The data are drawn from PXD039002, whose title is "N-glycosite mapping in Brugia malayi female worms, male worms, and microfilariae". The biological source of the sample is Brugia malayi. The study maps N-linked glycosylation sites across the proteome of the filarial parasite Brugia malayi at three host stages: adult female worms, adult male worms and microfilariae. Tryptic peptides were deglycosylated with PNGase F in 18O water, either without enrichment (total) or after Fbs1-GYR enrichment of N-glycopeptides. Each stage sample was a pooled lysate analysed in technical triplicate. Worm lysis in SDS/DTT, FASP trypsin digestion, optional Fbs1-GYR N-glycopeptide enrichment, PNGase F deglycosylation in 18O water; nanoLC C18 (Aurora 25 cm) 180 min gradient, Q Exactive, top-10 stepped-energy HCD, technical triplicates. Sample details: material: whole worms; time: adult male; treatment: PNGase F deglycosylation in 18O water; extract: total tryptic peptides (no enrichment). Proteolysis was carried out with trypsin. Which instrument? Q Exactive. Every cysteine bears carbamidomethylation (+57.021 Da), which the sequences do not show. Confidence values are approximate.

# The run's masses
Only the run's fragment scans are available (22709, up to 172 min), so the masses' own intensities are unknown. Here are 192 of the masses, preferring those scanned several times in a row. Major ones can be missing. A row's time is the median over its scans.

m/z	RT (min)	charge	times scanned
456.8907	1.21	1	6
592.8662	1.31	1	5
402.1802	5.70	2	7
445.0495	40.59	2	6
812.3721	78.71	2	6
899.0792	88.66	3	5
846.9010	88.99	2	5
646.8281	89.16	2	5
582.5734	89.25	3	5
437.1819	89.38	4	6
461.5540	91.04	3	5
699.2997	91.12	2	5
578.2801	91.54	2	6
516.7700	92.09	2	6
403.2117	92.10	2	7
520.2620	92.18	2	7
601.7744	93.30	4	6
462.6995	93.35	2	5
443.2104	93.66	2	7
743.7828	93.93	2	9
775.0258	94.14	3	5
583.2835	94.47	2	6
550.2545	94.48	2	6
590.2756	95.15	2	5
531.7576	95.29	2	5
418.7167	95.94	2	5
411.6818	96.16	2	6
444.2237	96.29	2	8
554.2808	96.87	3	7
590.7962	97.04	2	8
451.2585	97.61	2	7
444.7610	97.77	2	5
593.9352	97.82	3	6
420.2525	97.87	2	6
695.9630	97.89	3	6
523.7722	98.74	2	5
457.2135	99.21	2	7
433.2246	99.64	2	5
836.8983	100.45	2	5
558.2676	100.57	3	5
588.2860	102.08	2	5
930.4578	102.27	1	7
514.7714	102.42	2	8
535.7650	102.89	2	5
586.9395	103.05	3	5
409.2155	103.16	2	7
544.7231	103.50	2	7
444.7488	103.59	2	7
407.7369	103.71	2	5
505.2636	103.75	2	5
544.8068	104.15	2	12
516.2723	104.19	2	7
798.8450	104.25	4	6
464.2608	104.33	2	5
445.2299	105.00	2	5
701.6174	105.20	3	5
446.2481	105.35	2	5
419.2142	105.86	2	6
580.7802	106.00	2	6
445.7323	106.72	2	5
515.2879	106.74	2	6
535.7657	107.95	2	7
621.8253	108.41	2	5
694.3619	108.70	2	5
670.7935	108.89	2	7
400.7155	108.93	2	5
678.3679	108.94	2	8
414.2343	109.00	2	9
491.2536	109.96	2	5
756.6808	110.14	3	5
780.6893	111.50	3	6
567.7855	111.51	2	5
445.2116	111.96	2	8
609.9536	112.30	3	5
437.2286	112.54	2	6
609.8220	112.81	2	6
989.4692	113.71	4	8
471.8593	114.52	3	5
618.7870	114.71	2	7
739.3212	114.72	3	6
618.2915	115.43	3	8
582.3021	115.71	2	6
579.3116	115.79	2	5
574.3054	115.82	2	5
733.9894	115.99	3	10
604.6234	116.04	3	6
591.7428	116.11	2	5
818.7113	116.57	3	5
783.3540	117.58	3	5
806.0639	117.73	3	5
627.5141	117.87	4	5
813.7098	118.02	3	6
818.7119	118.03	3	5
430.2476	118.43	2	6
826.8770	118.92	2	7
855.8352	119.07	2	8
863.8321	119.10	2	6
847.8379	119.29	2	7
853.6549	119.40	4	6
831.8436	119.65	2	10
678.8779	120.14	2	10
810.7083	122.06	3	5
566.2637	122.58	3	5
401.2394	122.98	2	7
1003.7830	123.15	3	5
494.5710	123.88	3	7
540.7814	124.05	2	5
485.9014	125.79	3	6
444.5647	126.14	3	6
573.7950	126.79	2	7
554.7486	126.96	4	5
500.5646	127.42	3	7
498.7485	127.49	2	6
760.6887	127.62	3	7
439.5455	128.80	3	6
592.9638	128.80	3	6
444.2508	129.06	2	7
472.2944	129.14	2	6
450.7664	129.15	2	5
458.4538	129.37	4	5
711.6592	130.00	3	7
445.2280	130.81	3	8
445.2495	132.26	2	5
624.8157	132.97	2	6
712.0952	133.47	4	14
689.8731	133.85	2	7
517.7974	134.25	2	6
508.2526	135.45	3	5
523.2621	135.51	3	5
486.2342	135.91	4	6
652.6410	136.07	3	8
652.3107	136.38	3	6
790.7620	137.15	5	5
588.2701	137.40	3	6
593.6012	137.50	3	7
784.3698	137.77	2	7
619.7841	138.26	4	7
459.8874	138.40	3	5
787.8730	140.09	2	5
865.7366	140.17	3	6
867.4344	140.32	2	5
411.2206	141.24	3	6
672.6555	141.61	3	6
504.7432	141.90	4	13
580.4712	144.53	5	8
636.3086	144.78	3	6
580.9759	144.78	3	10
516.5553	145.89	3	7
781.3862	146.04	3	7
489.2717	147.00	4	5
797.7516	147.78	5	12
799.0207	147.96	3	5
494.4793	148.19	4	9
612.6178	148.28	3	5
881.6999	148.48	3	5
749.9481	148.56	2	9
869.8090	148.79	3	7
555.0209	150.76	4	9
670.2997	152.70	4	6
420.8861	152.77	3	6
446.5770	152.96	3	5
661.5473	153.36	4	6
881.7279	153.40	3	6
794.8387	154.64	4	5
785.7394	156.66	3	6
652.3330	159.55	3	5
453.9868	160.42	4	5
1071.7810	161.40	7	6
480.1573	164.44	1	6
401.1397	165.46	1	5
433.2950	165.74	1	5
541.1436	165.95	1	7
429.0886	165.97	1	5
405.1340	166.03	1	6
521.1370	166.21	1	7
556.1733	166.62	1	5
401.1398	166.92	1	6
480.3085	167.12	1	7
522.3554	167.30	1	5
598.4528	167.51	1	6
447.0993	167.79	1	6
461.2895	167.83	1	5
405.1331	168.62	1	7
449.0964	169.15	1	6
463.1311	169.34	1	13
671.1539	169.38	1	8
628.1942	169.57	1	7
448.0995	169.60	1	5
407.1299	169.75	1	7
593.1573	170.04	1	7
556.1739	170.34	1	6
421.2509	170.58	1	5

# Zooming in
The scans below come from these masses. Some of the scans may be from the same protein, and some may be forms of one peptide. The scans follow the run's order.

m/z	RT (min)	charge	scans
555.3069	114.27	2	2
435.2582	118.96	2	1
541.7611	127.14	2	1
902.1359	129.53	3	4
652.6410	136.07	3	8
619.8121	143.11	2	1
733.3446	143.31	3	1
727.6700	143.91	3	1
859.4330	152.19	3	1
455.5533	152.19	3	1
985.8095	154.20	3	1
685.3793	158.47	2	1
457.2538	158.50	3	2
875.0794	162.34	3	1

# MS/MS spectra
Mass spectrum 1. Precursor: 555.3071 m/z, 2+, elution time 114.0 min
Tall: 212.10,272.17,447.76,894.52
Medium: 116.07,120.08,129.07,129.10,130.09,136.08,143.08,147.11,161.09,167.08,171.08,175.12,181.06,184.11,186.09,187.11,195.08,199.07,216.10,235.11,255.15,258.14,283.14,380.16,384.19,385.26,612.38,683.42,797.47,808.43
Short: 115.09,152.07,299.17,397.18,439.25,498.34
Peaks accounted for:
ion	m/z
y(1) +R	175.12
y(2) +P	272.17
y(3) +I	385.26
y(4) +I	498.34
y(5) +N	612.38
y(6) +A	683.42
y(7) +N	797.47
y(8) +P	894.52
y(8)^2	447.76
b(2) +TN	216.10
y(2)-NH3	255.15
y(8)-NH3^2	439.25
b(2)-NH3	199.07
int(NP-CO)	184.11
int(NA)	186.09
int(NP)	212.10
int(PNA)	283.14
int(ANI)	299.17
int(NPNA)	397.18
Match: TNPNANIIPR
Conf.: almost certain
Source protein: Alpha-1,4 glucan phosphorylase (bma-pygl-1, A0A0K0JKZ9)

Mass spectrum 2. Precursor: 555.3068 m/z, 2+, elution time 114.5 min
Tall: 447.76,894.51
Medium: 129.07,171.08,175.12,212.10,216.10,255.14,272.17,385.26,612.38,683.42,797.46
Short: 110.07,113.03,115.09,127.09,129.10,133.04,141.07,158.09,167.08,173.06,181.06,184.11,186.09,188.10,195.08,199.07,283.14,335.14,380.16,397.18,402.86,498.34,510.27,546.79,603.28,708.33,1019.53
The same precursor as scan 1. Shared peaks include that scan's y(2), y(3), y(4), y(5), y(6), y(7), y(8) and y(8)^2.
Peaks accounted for:
ion	m/z
y(1) +R	175.12
y(2) +P	272.17
y(3) +I	385.26
y(4) +I	498.34
y(5) +N	612.38
y(6) +A	683.42
y(7) +N	797.46
y(8) +P	894.51
y(8)^2	447.76
b(2) +TN	216.10
y(1)-NH3	158.09
y(2)-NH3	255.14
b(2)-NH3	199.07
b(7)-NH3	708.33
a(2)	188.10
precursor-NH3^2	546.79
int(NP-CO)	184.11
int(NA)	186.09
int(NP)	212.10
int(PNA)	283.14
int(NPNA)	397.18
int(PNANI)	510.27
Match: TNPNANIIPR
Conf.: almost certain
Source protein: Alpha-1,4 glucan phosphorylase (bma-pygl-1, A0A0K0JKZ9)

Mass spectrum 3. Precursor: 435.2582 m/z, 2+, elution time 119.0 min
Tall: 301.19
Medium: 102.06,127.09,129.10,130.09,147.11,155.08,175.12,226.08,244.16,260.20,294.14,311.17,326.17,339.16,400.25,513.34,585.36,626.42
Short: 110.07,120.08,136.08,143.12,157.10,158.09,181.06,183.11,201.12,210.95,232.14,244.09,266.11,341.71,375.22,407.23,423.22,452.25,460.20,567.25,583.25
Peaks accounted for:
ion	m/z
y(1) +K	147.11
y(2) +P	244.16
y(3) +G	301.19
y(4) +V	400.25
y(5) +L	513.34
y(6) +I	626.42
b(2) +EN	244.09
y(1)-H2O	129.10
y(1)-NH3	130.09
b(2)-H2O	226.08
b(3)-H2O	339.16
b(4)-H2O	452.25
a(1)	102.06
int(GP-CO)	127.09
int(GP)	155.08
int(VG)	157.10
Match: ENILVGPK
Conf.: almost certain
Source protein: Bm6937 (Bm6937, A0A0J9YBU0)

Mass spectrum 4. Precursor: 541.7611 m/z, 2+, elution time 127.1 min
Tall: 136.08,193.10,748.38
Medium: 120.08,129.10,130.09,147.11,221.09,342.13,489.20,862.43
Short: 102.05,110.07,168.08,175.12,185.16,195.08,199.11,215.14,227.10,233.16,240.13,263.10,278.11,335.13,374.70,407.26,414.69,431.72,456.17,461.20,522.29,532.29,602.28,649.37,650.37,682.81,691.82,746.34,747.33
Peaks accounted for:
ion	m/z
y(1) +K	147.11
y(3) +FI	407.26
y(4) +D	522.29
y(6) +PE	748.38
y(6)^2	374.70
y(7) +N	862.43
y(7)^2	431.72
b(2) +GY	221.09
b(3) +N	335.13
y(1)-H2O	129.10
y(1)-NH3	130.09
a(2)	193.10
int(PE-CO)	199.11
int(PE)	227.10
int(DF)	263.10
int(YN)	278.11
int(PED)	342.13
int(NPED)	456.17
int(PEDF)	489.20
int(PEDFI)	602.28
immonium E	102.05
immonium F	120.08
immonium Y	136.08
Match: GYNPEDFIK
Conf.: almost certain
Source protein: Alpha-1,4 glucan phosphorylase (bma-pygl-1, A0A0K0JKZ9)

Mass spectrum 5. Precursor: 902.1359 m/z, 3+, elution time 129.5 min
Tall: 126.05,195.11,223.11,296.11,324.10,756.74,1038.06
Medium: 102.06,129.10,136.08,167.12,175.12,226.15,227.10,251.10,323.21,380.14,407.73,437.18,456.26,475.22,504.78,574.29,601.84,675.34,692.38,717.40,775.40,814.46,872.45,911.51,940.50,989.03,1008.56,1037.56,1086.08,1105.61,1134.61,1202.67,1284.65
Peaks accounted for:
ion	m/z
y(1) +R	175.12
y(7)	717.40
y(8) +P	814.46
y(8)^2	407.73
y(9) +P	911.51
y(9)^2	456.26
y(10) +P	1008.56
y(10)^2	504.78
y(11) +P	1105.61
y(12) +P	1202.67
y(12)^2	601.84
y(18)^2	940.50
y(19)^2 +P	989.03
y(20)^2 +P	1037.56
y(21)^2 +P	1086.08
y(22)^2 +P	1134.61
y(22)^3	756.74
b(2) +CY	324.10
b(3) +I	437.18
a(2)	296.11
int(PP-CO)	167.12
int(PP)	195.11
int(PK)	226.15
int(PE)	227.10
int(PPK)	323.21
immonium E	102.06
immonium Y	136.08
y(20)^2 iso1	1038.06
Match: CYIPPPPPPKPEEPPPPPPGPPPPR
Conf.: almost certain
Source protein: Bm6937 (Bm6937, A0A0J9YBU0)

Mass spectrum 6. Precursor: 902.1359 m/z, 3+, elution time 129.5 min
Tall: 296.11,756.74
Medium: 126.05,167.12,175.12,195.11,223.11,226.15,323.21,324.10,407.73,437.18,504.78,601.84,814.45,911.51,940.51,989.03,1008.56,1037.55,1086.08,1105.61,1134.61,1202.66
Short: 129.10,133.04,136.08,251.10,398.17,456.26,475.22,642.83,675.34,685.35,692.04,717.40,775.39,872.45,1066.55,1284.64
Same precursor as scan 5 and at about the same time. The peaks in common include that scan's y(12), y(12)^2, y(18)^2, y(19)^2, y(20)^2, y(21)^2, y(22)^2 and y(22)^3.
Peaks accounted for:
ion	m/z
y(1) +R	175.12
y(7)	717.40
y(8) +P	814.45
y(8)^2	407.73
y(9) +P	911.51
y(9)^2	456.26
y(10) +P	1008.56
y(10)^2	504.78
y(11) +P	1105.61
y(12) +P	1202.66
y(12)^2	601.84
y(18)^2	940.51
y(19)^2 +P	989.03
y(20)^2 +P	1037.55
y(21)^2 +P	1086.08
y(22)^2 +P	1134.61
y(22)^3	756.74
b(2) +CY	324.10
b(3) +I	437.18
a(1)	133.04
a(2)	296.11
int(PP-CO)	167.12
int(PP)	195.11
int(PK)	226.15
int(PPK)	323.21
immonium Y	136.08
Match: CYIPPPPPPKPEEPPPPPPGPPPPR
Conf.: almost certain
Source protein: Bm6937 (Bm6937, A0A0J9YBU0)

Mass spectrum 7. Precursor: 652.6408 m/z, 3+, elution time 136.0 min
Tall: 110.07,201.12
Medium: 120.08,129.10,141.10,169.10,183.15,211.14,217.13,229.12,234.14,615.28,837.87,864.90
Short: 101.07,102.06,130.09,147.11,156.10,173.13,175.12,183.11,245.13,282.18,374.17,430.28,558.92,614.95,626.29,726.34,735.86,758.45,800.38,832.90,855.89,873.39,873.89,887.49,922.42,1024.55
Peaks accounted for:
ion	m/z
y(1) +K	147.11
y(2) +S	234.14
y(14)^2	837.87
y(14)^3	558.92
y(15)^2 +A	873.39
y(16)^3 +P	614.95
b(2) +LP	211.14
b(3) +A	282.18
y(1)-H2O	129.10
y(1)-NH3	130.09
a(2)	183.15
int(PFE)	374.17
immonium Q	101.07
immonium E	102.06
immonium H	110.07
immonium F	120.08
y(16)^3 iso1	615.28
y(15)^2 iso1	873.89
Match: LPAPFESSEHQQQQN(deam)SK
Conf.: more likely than not
Source protein: Alpha-1,4 glucan phosphorylase (bma-pygl-1, A0A0K0JKZ9), if the peptide is right

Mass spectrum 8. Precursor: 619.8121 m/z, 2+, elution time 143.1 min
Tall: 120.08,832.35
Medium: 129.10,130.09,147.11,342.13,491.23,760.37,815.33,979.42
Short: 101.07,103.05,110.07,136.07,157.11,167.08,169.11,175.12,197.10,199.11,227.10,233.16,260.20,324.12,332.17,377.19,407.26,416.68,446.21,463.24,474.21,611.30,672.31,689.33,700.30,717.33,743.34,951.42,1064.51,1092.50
Compared with scan 4, this peptide measures about 156.10 Da heavier. Recurring here: that scan's y(1) and y(3). Shifted by that mass: scan 4's b(2) to 377.19 (b(3) here), b(3) to 491.23 (b(4) here).
Peaks accounted for:
ion	m/z
y(1) +K	147.11
y(2) +I	260.20
y(3) +F	407.26
b(3) +RGY	377.19
b(4) +N	491.23
b(6) +PE	717.33
b(7) +D	832.35
b(7)^2	416.68
b(8) +F	979.42
b(9) +I	1092.50
y(1)-H2O	129.10
y(1)-NH3	130.09
b(2)-NH3	197.10
b(4)-NH3	474.21
b(6)-NH3	700.30
b(7)-NH3	815.33
a(4)	463.24
a(6)	689.33
a(8)	951.42
a(9)	1064.51
precursor-NH3^2	611.30
int(PE-CO)	199.11
int(PE)	227.10
int(PED-H2O)	324.12
int(PED)	342.13
immonium F	120.08
immonium Y	136.07
Match: RGYNPEDFIK
Conf.: almost certain
Source protein: Alpha-1,4 glucan phosphorylase (bma-pygl-1, A0A0K0JKZ9)

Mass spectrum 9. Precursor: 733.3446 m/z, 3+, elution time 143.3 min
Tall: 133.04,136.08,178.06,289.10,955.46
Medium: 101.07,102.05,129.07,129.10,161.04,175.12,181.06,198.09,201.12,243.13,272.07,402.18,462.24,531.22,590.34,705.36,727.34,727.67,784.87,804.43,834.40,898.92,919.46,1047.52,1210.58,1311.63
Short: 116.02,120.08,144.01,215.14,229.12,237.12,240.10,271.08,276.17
Peaks accounted for:
ion	m/z
y(1) +R	175.12
y(2) +T	276.17
y(3) +W	462.24
y(4) +K	590.34
y(5) +D	705.36
y(6) +V	804.43
y(7) +D	919.46
y(8) +Q	1047.52
y(9) +Y	1210.58
y(10) +T	1311.63
y(12)^2 +EQ	784.87
y(13)^2 +V	834.40
y(14)^2 +E	898.92
y(15)^2 +L	955.46
b(2) +CQ	289.10
b(3) +L	402.18
b(4) +E	531.22
b(2)-H2O	271.08
b(2)-NH3	272.07
a(1)	133.04
precursor-H2O^3	727.34
precursor-NH3^3	727.67
int(EV-CO)	201.12
int(LE-CO)	215.14
int(EV)	229.12
int(LE)	243.13
immonium Q	101.07
immonium E	102.05
immonium Y	136.08
Match: CQLEVEQTYQDVDKWTR
Conf.: almost certain
Source protein: Alpha-1,4 glucan phosphorylase (bma-pygl-1, A0A0K0JKZ9)

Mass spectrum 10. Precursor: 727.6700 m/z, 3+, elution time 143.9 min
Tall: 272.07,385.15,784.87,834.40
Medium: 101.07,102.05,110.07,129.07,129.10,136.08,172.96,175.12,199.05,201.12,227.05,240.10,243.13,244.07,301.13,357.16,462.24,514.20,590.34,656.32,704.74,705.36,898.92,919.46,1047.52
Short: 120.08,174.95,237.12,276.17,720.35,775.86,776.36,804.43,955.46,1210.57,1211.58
Compared with scan 9, this peptide measures about 17.02 Da lighter. The peaks in common include that scan's y(6), y(7), y(8), y(9), y(12)^2, y(13)^2, y(14)^2 and y(15)^2. Shifted by that mass: scan 9's b(2) to 272.07, b(3) to 385.15, b(4) to 514.20.
Peaks accounted for:
ion	m/z
y(1) +R	175.12
y(2) +T	276.17
y(3) +W	462.24
y(4) +K	590.34
y(5) +D	705.36
y(6) +V	804.43
y(7) +D	919.46
y(8) +Q	1047.52
y(9) +Y	1210.57
y(10)^2 +T	656.32
y(11)^2 +Q	720.35
y(12)^2 +E	784.87
y(13)^2 +V	834.40
y(14)^2 +E	898.92
y(15)^2 +L	955.46
b(2) +CQ(-nh3)	272.07
b(3) +L	385.15
b(4) +E	514.20
y(12)-H2O^2	775.86
a(2)	244.07
a(3)	357.16
int(LE)	243.13
immonium Q	101.07
immonium E	102.05
immonium Y	136.08
y(12)-H2O^2 iso1	776.36
y(9) iso1	1211.58
Match: CQ(-nh3)LEVEQTYQDVDKWTR
Conf.: highly likely
Source protein: Alpha-1,4 glucan phosphorylase (bma-pygl-1, A0A0K0JKZ9)

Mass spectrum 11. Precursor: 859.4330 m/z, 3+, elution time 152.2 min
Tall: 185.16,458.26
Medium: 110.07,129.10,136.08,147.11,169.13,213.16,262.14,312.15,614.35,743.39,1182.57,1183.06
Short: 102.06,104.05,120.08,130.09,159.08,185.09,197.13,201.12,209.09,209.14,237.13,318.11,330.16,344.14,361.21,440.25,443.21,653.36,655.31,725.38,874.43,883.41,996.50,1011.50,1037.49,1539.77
Peaks accounted for:
ion	m/z
y(1) +K	147.11
y(2) +D	262.14
y(3) +V	361.21
y(4) +P	458.26
y(6) +GV	614.35
y(7) +E	743.39
y(8) +M	874.43
y(9) +Y	1037.49
y(21)^2	1182.57
b(2) +VI	213.16
b(4) +DD	443.21
b(9)	996.50
b(14)	1539.77
y(1)-H2O	129.10
y(1)-NH3	130.09
y(4)-H2O	440.25
y(7)-H2O	725.38
a(2)	185.16
int(VP-CO)	169.13
int(VP)	197.13
int(HV-CO)	209.14
int(HV)	237.13
int(PVD)	312.15
int(MEG)	318.11
int(DLT)	330.16
int(IDD)	344.14
immonium E	102.06
immonium M	104.05
immonium H	110.07
immonium Y	136.08
y(21)^2 iso1	1183.06
Match: VIDDLTTTHVLTTEYMEGVPVDK
Conf.: almost certain
Source protein: BMA-COQ-8 (Bma-coq-8, A0A5S6PI35)

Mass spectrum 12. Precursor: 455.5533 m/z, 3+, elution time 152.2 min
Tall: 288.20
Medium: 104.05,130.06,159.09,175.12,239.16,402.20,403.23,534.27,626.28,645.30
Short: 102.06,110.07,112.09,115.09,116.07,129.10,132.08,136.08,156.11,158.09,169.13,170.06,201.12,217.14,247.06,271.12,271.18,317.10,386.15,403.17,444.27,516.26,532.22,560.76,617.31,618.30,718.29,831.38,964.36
Peaks accounted for:
ion	m/z
y(1) +R	175.12
y(2) +I	288.20
y(3) +D	403.23
y(4) +M	534.27
y(8)^2	560.76
y(9)^2 +M	626.28
b(4)	516.26
b(5) +E	645.30
b(6) +W	831.38
y(1)-NH3	158.09
y(2)-NH3	271.18
a(2)	217.14
int(MRD)	403.17
int(MRDE)	532.22
immonium E	102.06
immonium M	104.05
immonium R-NH3	112.09
immonium W	159.09
Match: IMRDEWMDIR
Conf.: almost certain
Source protein: Bm6937 (Bm6937, A0A0J9YBU0)

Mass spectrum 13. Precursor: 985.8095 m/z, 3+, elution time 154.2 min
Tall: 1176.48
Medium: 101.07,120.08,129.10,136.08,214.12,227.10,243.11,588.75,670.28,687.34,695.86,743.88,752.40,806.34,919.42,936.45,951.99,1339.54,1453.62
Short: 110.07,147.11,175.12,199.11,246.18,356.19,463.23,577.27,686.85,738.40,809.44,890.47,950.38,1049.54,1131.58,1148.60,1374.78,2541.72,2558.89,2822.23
Peaks accounted for:
ion	m/z
y(1) +K	147.11
y(2) +V	246.18
y(4) +GC	463.23
y(5) +N	577.27
y(8) +EDE	950.38
y(10) +PE	1176.48
y(10)^2	588.75
y(11) +Y	1339.54
y(11)^2	670.28
b(2) +QN	243.11
b(3) +I	356.19
b(8)	936.45
b(9) +I	1049.54
b(10) +V	1148.60
b(12)^2 +NQ	695.86
b(13)^2 +L	752.40
b(15)^2 +LY	890.47
y(1)-H2O	129.10
b(7)-NH3	806.34
b(8)-NH3	919.42
b(10)-NH3	1131.58
b(12)-H2O^2	686.85
b(12)-NH3^2	687.34
b(13)-NH3^2	743.88
a(1)	101.07
int(PE-CO)	199.11
int(VN)	214.12
int(PE)	227.10
immonium H	110.07
immonium Y	136.08
Match: QNIDTHNIIVNQLLYPEEDENGCVK
Conf.: almost certain
Source protein: ATPase ASNA1 homolog (Bm1_42140, A8Q3T2)

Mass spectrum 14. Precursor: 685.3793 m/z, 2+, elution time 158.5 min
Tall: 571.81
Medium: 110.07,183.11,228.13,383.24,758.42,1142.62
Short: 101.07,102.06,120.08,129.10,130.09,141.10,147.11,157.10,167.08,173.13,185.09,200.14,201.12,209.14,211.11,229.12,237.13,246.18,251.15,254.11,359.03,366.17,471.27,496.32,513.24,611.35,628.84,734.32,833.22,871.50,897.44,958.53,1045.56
Peaks accounted for:
ion	m/z
y(1) +K	147.11
y(2) +V	246.18
y(3) +H	383.24
y(4) +I	496.32
y(5) +D	611.35
y(6) +F	758.42
y(7) +I	871.50
y(8) +S	958.53
y(9) +S	1045.56
y(10) +P	1142.62
y(10)^2	571.81
y(11)^2 +N	628.84
b(2) +IN	228.13
y(1)-H2O	129.10
y(1)-NH3	130.09
b(2)-NH3	211.11
a(2)	200.14
int(PS-CO)	157.10
int(PS-H2O)	167.08
int(SI-CO)	173.13
int(SI-H2O)	183.11
int(PS)	185.09
int(SI)	201.12
int(HV-CO)	209.14
int(DI)	229.12
int(HV)	237.13
int(IH)	251.15
int(DIH)	366.17
int(FDIH)	513.24
immonium H	110.07
immonium F	120.08
Match: INPSSIFDIHVK
Conf.: almost certain
Source protein: Alpha-1,4 glucan phosphorylase (bma-pygl-1, A0A0K0JKZ9)

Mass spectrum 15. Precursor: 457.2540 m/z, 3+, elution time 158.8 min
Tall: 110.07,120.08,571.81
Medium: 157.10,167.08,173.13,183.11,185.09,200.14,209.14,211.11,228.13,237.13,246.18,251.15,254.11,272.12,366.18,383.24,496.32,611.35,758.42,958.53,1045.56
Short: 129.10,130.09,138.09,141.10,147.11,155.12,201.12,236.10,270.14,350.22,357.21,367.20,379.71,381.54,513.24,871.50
The same neutral mass as scan 14, at another charge and at about the same time. Recurring here: that scan's y(3), y(4), y(5), y(6), y(7), y(8), y(9) and y(10)^2.
Peaks accounted for:
ion	m/z
y(1) +K	147.11
y(2) +V	246.18
y(3) +H	383.24
y(4) +I	496.32
y(5) +D	611.35
y(6) +F	758.42
y(6)^2	379.71
y(7) +I	871.50
y(8) +S	958.53
y(9) +S	1045.56
y(10)^2 +P	571.81
y(10)^3	381.54
b(2) +IN	228.13
y(1)-H2O	129.10
y(1)-NH3	130.09
b(2)-NH3	211.11
a(2)	200.14
int(PS-CO)	157.10
int(PS-H2O)	167.08
int(SI-CO)	173.13
int(SI-H2O)	183.11
int(PS)	185.09
int(SI)	201.12
int(HV-CO)	209.14
int(HV)	237.13
int(IH)	251.15
int(PSS-H2O)	254.11
int(PSS)	272.12
int(IHV)	350.22
int(DIH)	366.18
int(FDIH)	513.24
immonium H	110.07
immonium F	120.08
Match: INPSSIFDIHVK
Conf.: almost certain
Source protein: Alpha-1,4 glucan phosphorylase (bma-pygl-1, A0A0K0JKZ9)

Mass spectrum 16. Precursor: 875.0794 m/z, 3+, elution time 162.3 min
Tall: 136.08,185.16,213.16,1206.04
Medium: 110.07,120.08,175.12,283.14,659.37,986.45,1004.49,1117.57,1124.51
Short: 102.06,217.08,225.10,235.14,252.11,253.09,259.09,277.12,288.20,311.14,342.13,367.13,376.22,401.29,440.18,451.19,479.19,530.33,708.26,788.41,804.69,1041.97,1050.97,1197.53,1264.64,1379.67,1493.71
Peaks accounted for:
ion	m/z
y(1) +R	175.12
y(2) +L	288.20
y(3) +I	401.29
y(4) +E	530.33
y(5) +E	659.37
y(6) +E	788.41
y(8) +ES	1004.49
y(9) +I	1117.57
y(10) +F	1264.64
y(11) +D	1379.67
y(12) +N	1493.71
y(16)^2	986.45
y(17)^2 +E	1050.97
y(18)^2 +F	1124.51
y(19)^2 +Y	1206.04
b(2) +LV	213.16
b(3) +Y	376.22
y(17)-H2O^2	1041.97
y(19)-NH3^2	1197.53
a(2)	185.16
int(ES)	217.08
int(DH-CO)	225.10
int(HN)	252.11
int(DH)	253.09
int(EE)	259.09
int(FE)	277.12
int(YF-CO)	283.14
int(YF)	311.14
int(PED)	342.13
int(DHN)	367.13
int(YFE)	440.18
int(PEDH)	479.19
int(PEDHND)	708.26
immonium E	102.06
immonium H	110.07
immonium F	120.08
immonium Y	136.08
Match: LVYFEPEDHNDFIESEEEILR
Conf.: almost certain
Source protein: pantothenate kinase (Bma-pnk-1, A0A1I9G4R9)

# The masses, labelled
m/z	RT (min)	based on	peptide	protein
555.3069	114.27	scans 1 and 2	TNPNANIIPR	bma-pygl-1
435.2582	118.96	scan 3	ENILVGPK	Bm6937 (A0A0J9YBU0)
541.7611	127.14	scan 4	GYNPEDFIK	bma-pygl-1
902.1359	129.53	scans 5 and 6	CYIPPPPPPKPEEPPPPPPGPPPPR	Bm6937 (A0A0J9YBU0)
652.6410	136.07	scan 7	LPAPFESSEHQQQQN(deam)SK (uncertain)	bma-pygl-1, if the peptide is right
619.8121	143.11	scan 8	RGYNPEDFIK	bma-pygl-1
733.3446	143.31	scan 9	CQLEVEQTYQDVDKWTR	bma-pygl-1
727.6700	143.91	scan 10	CQ(-nh3)LEVEQTYQDVDKWTR	bma-pygl-1
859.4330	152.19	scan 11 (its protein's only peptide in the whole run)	VIDDLTTTHVLTTEYMEGVPVDK	Bma-coq-8 (rests on one peptide)
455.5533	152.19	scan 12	IMRDEWMDIR	Bm6937 (A0A0J9YBU0)
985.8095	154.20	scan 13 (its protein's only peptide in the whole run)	QNIDTHNIIVNQLLYPEEDENGCVK	Bm1_42140 (rests on one peptide)
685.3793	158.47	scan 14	INPSSIFDIHVK	bma-pygl-1
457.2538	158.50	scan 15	INPSSIFDIHVK	bma-pygl-1
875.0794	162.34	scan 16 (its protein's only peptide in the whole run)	LVYFEPEDHNDFIESEEEILR	Bma-pnk-1 (rests on one peptide)

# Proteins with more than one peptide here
- Scans 1, 2, 4, 8, 9, 10, 14 and 15: 5 peptides of Alpha-1,4 glucan phosphorylase (bma-pygl-1, A0A0K0JKZ9). These scans cover residues 561-572, 596-605, 728-737 and 787-803 of its 854 residues. Scan 7 may belong here too.
- Scans 3, 5, 6 and 12: 3 peptides of Bm6937 (Bm6937, A0A0J9YBU0). These scans cover residues 177-211 and 354-361 of its 379 residues.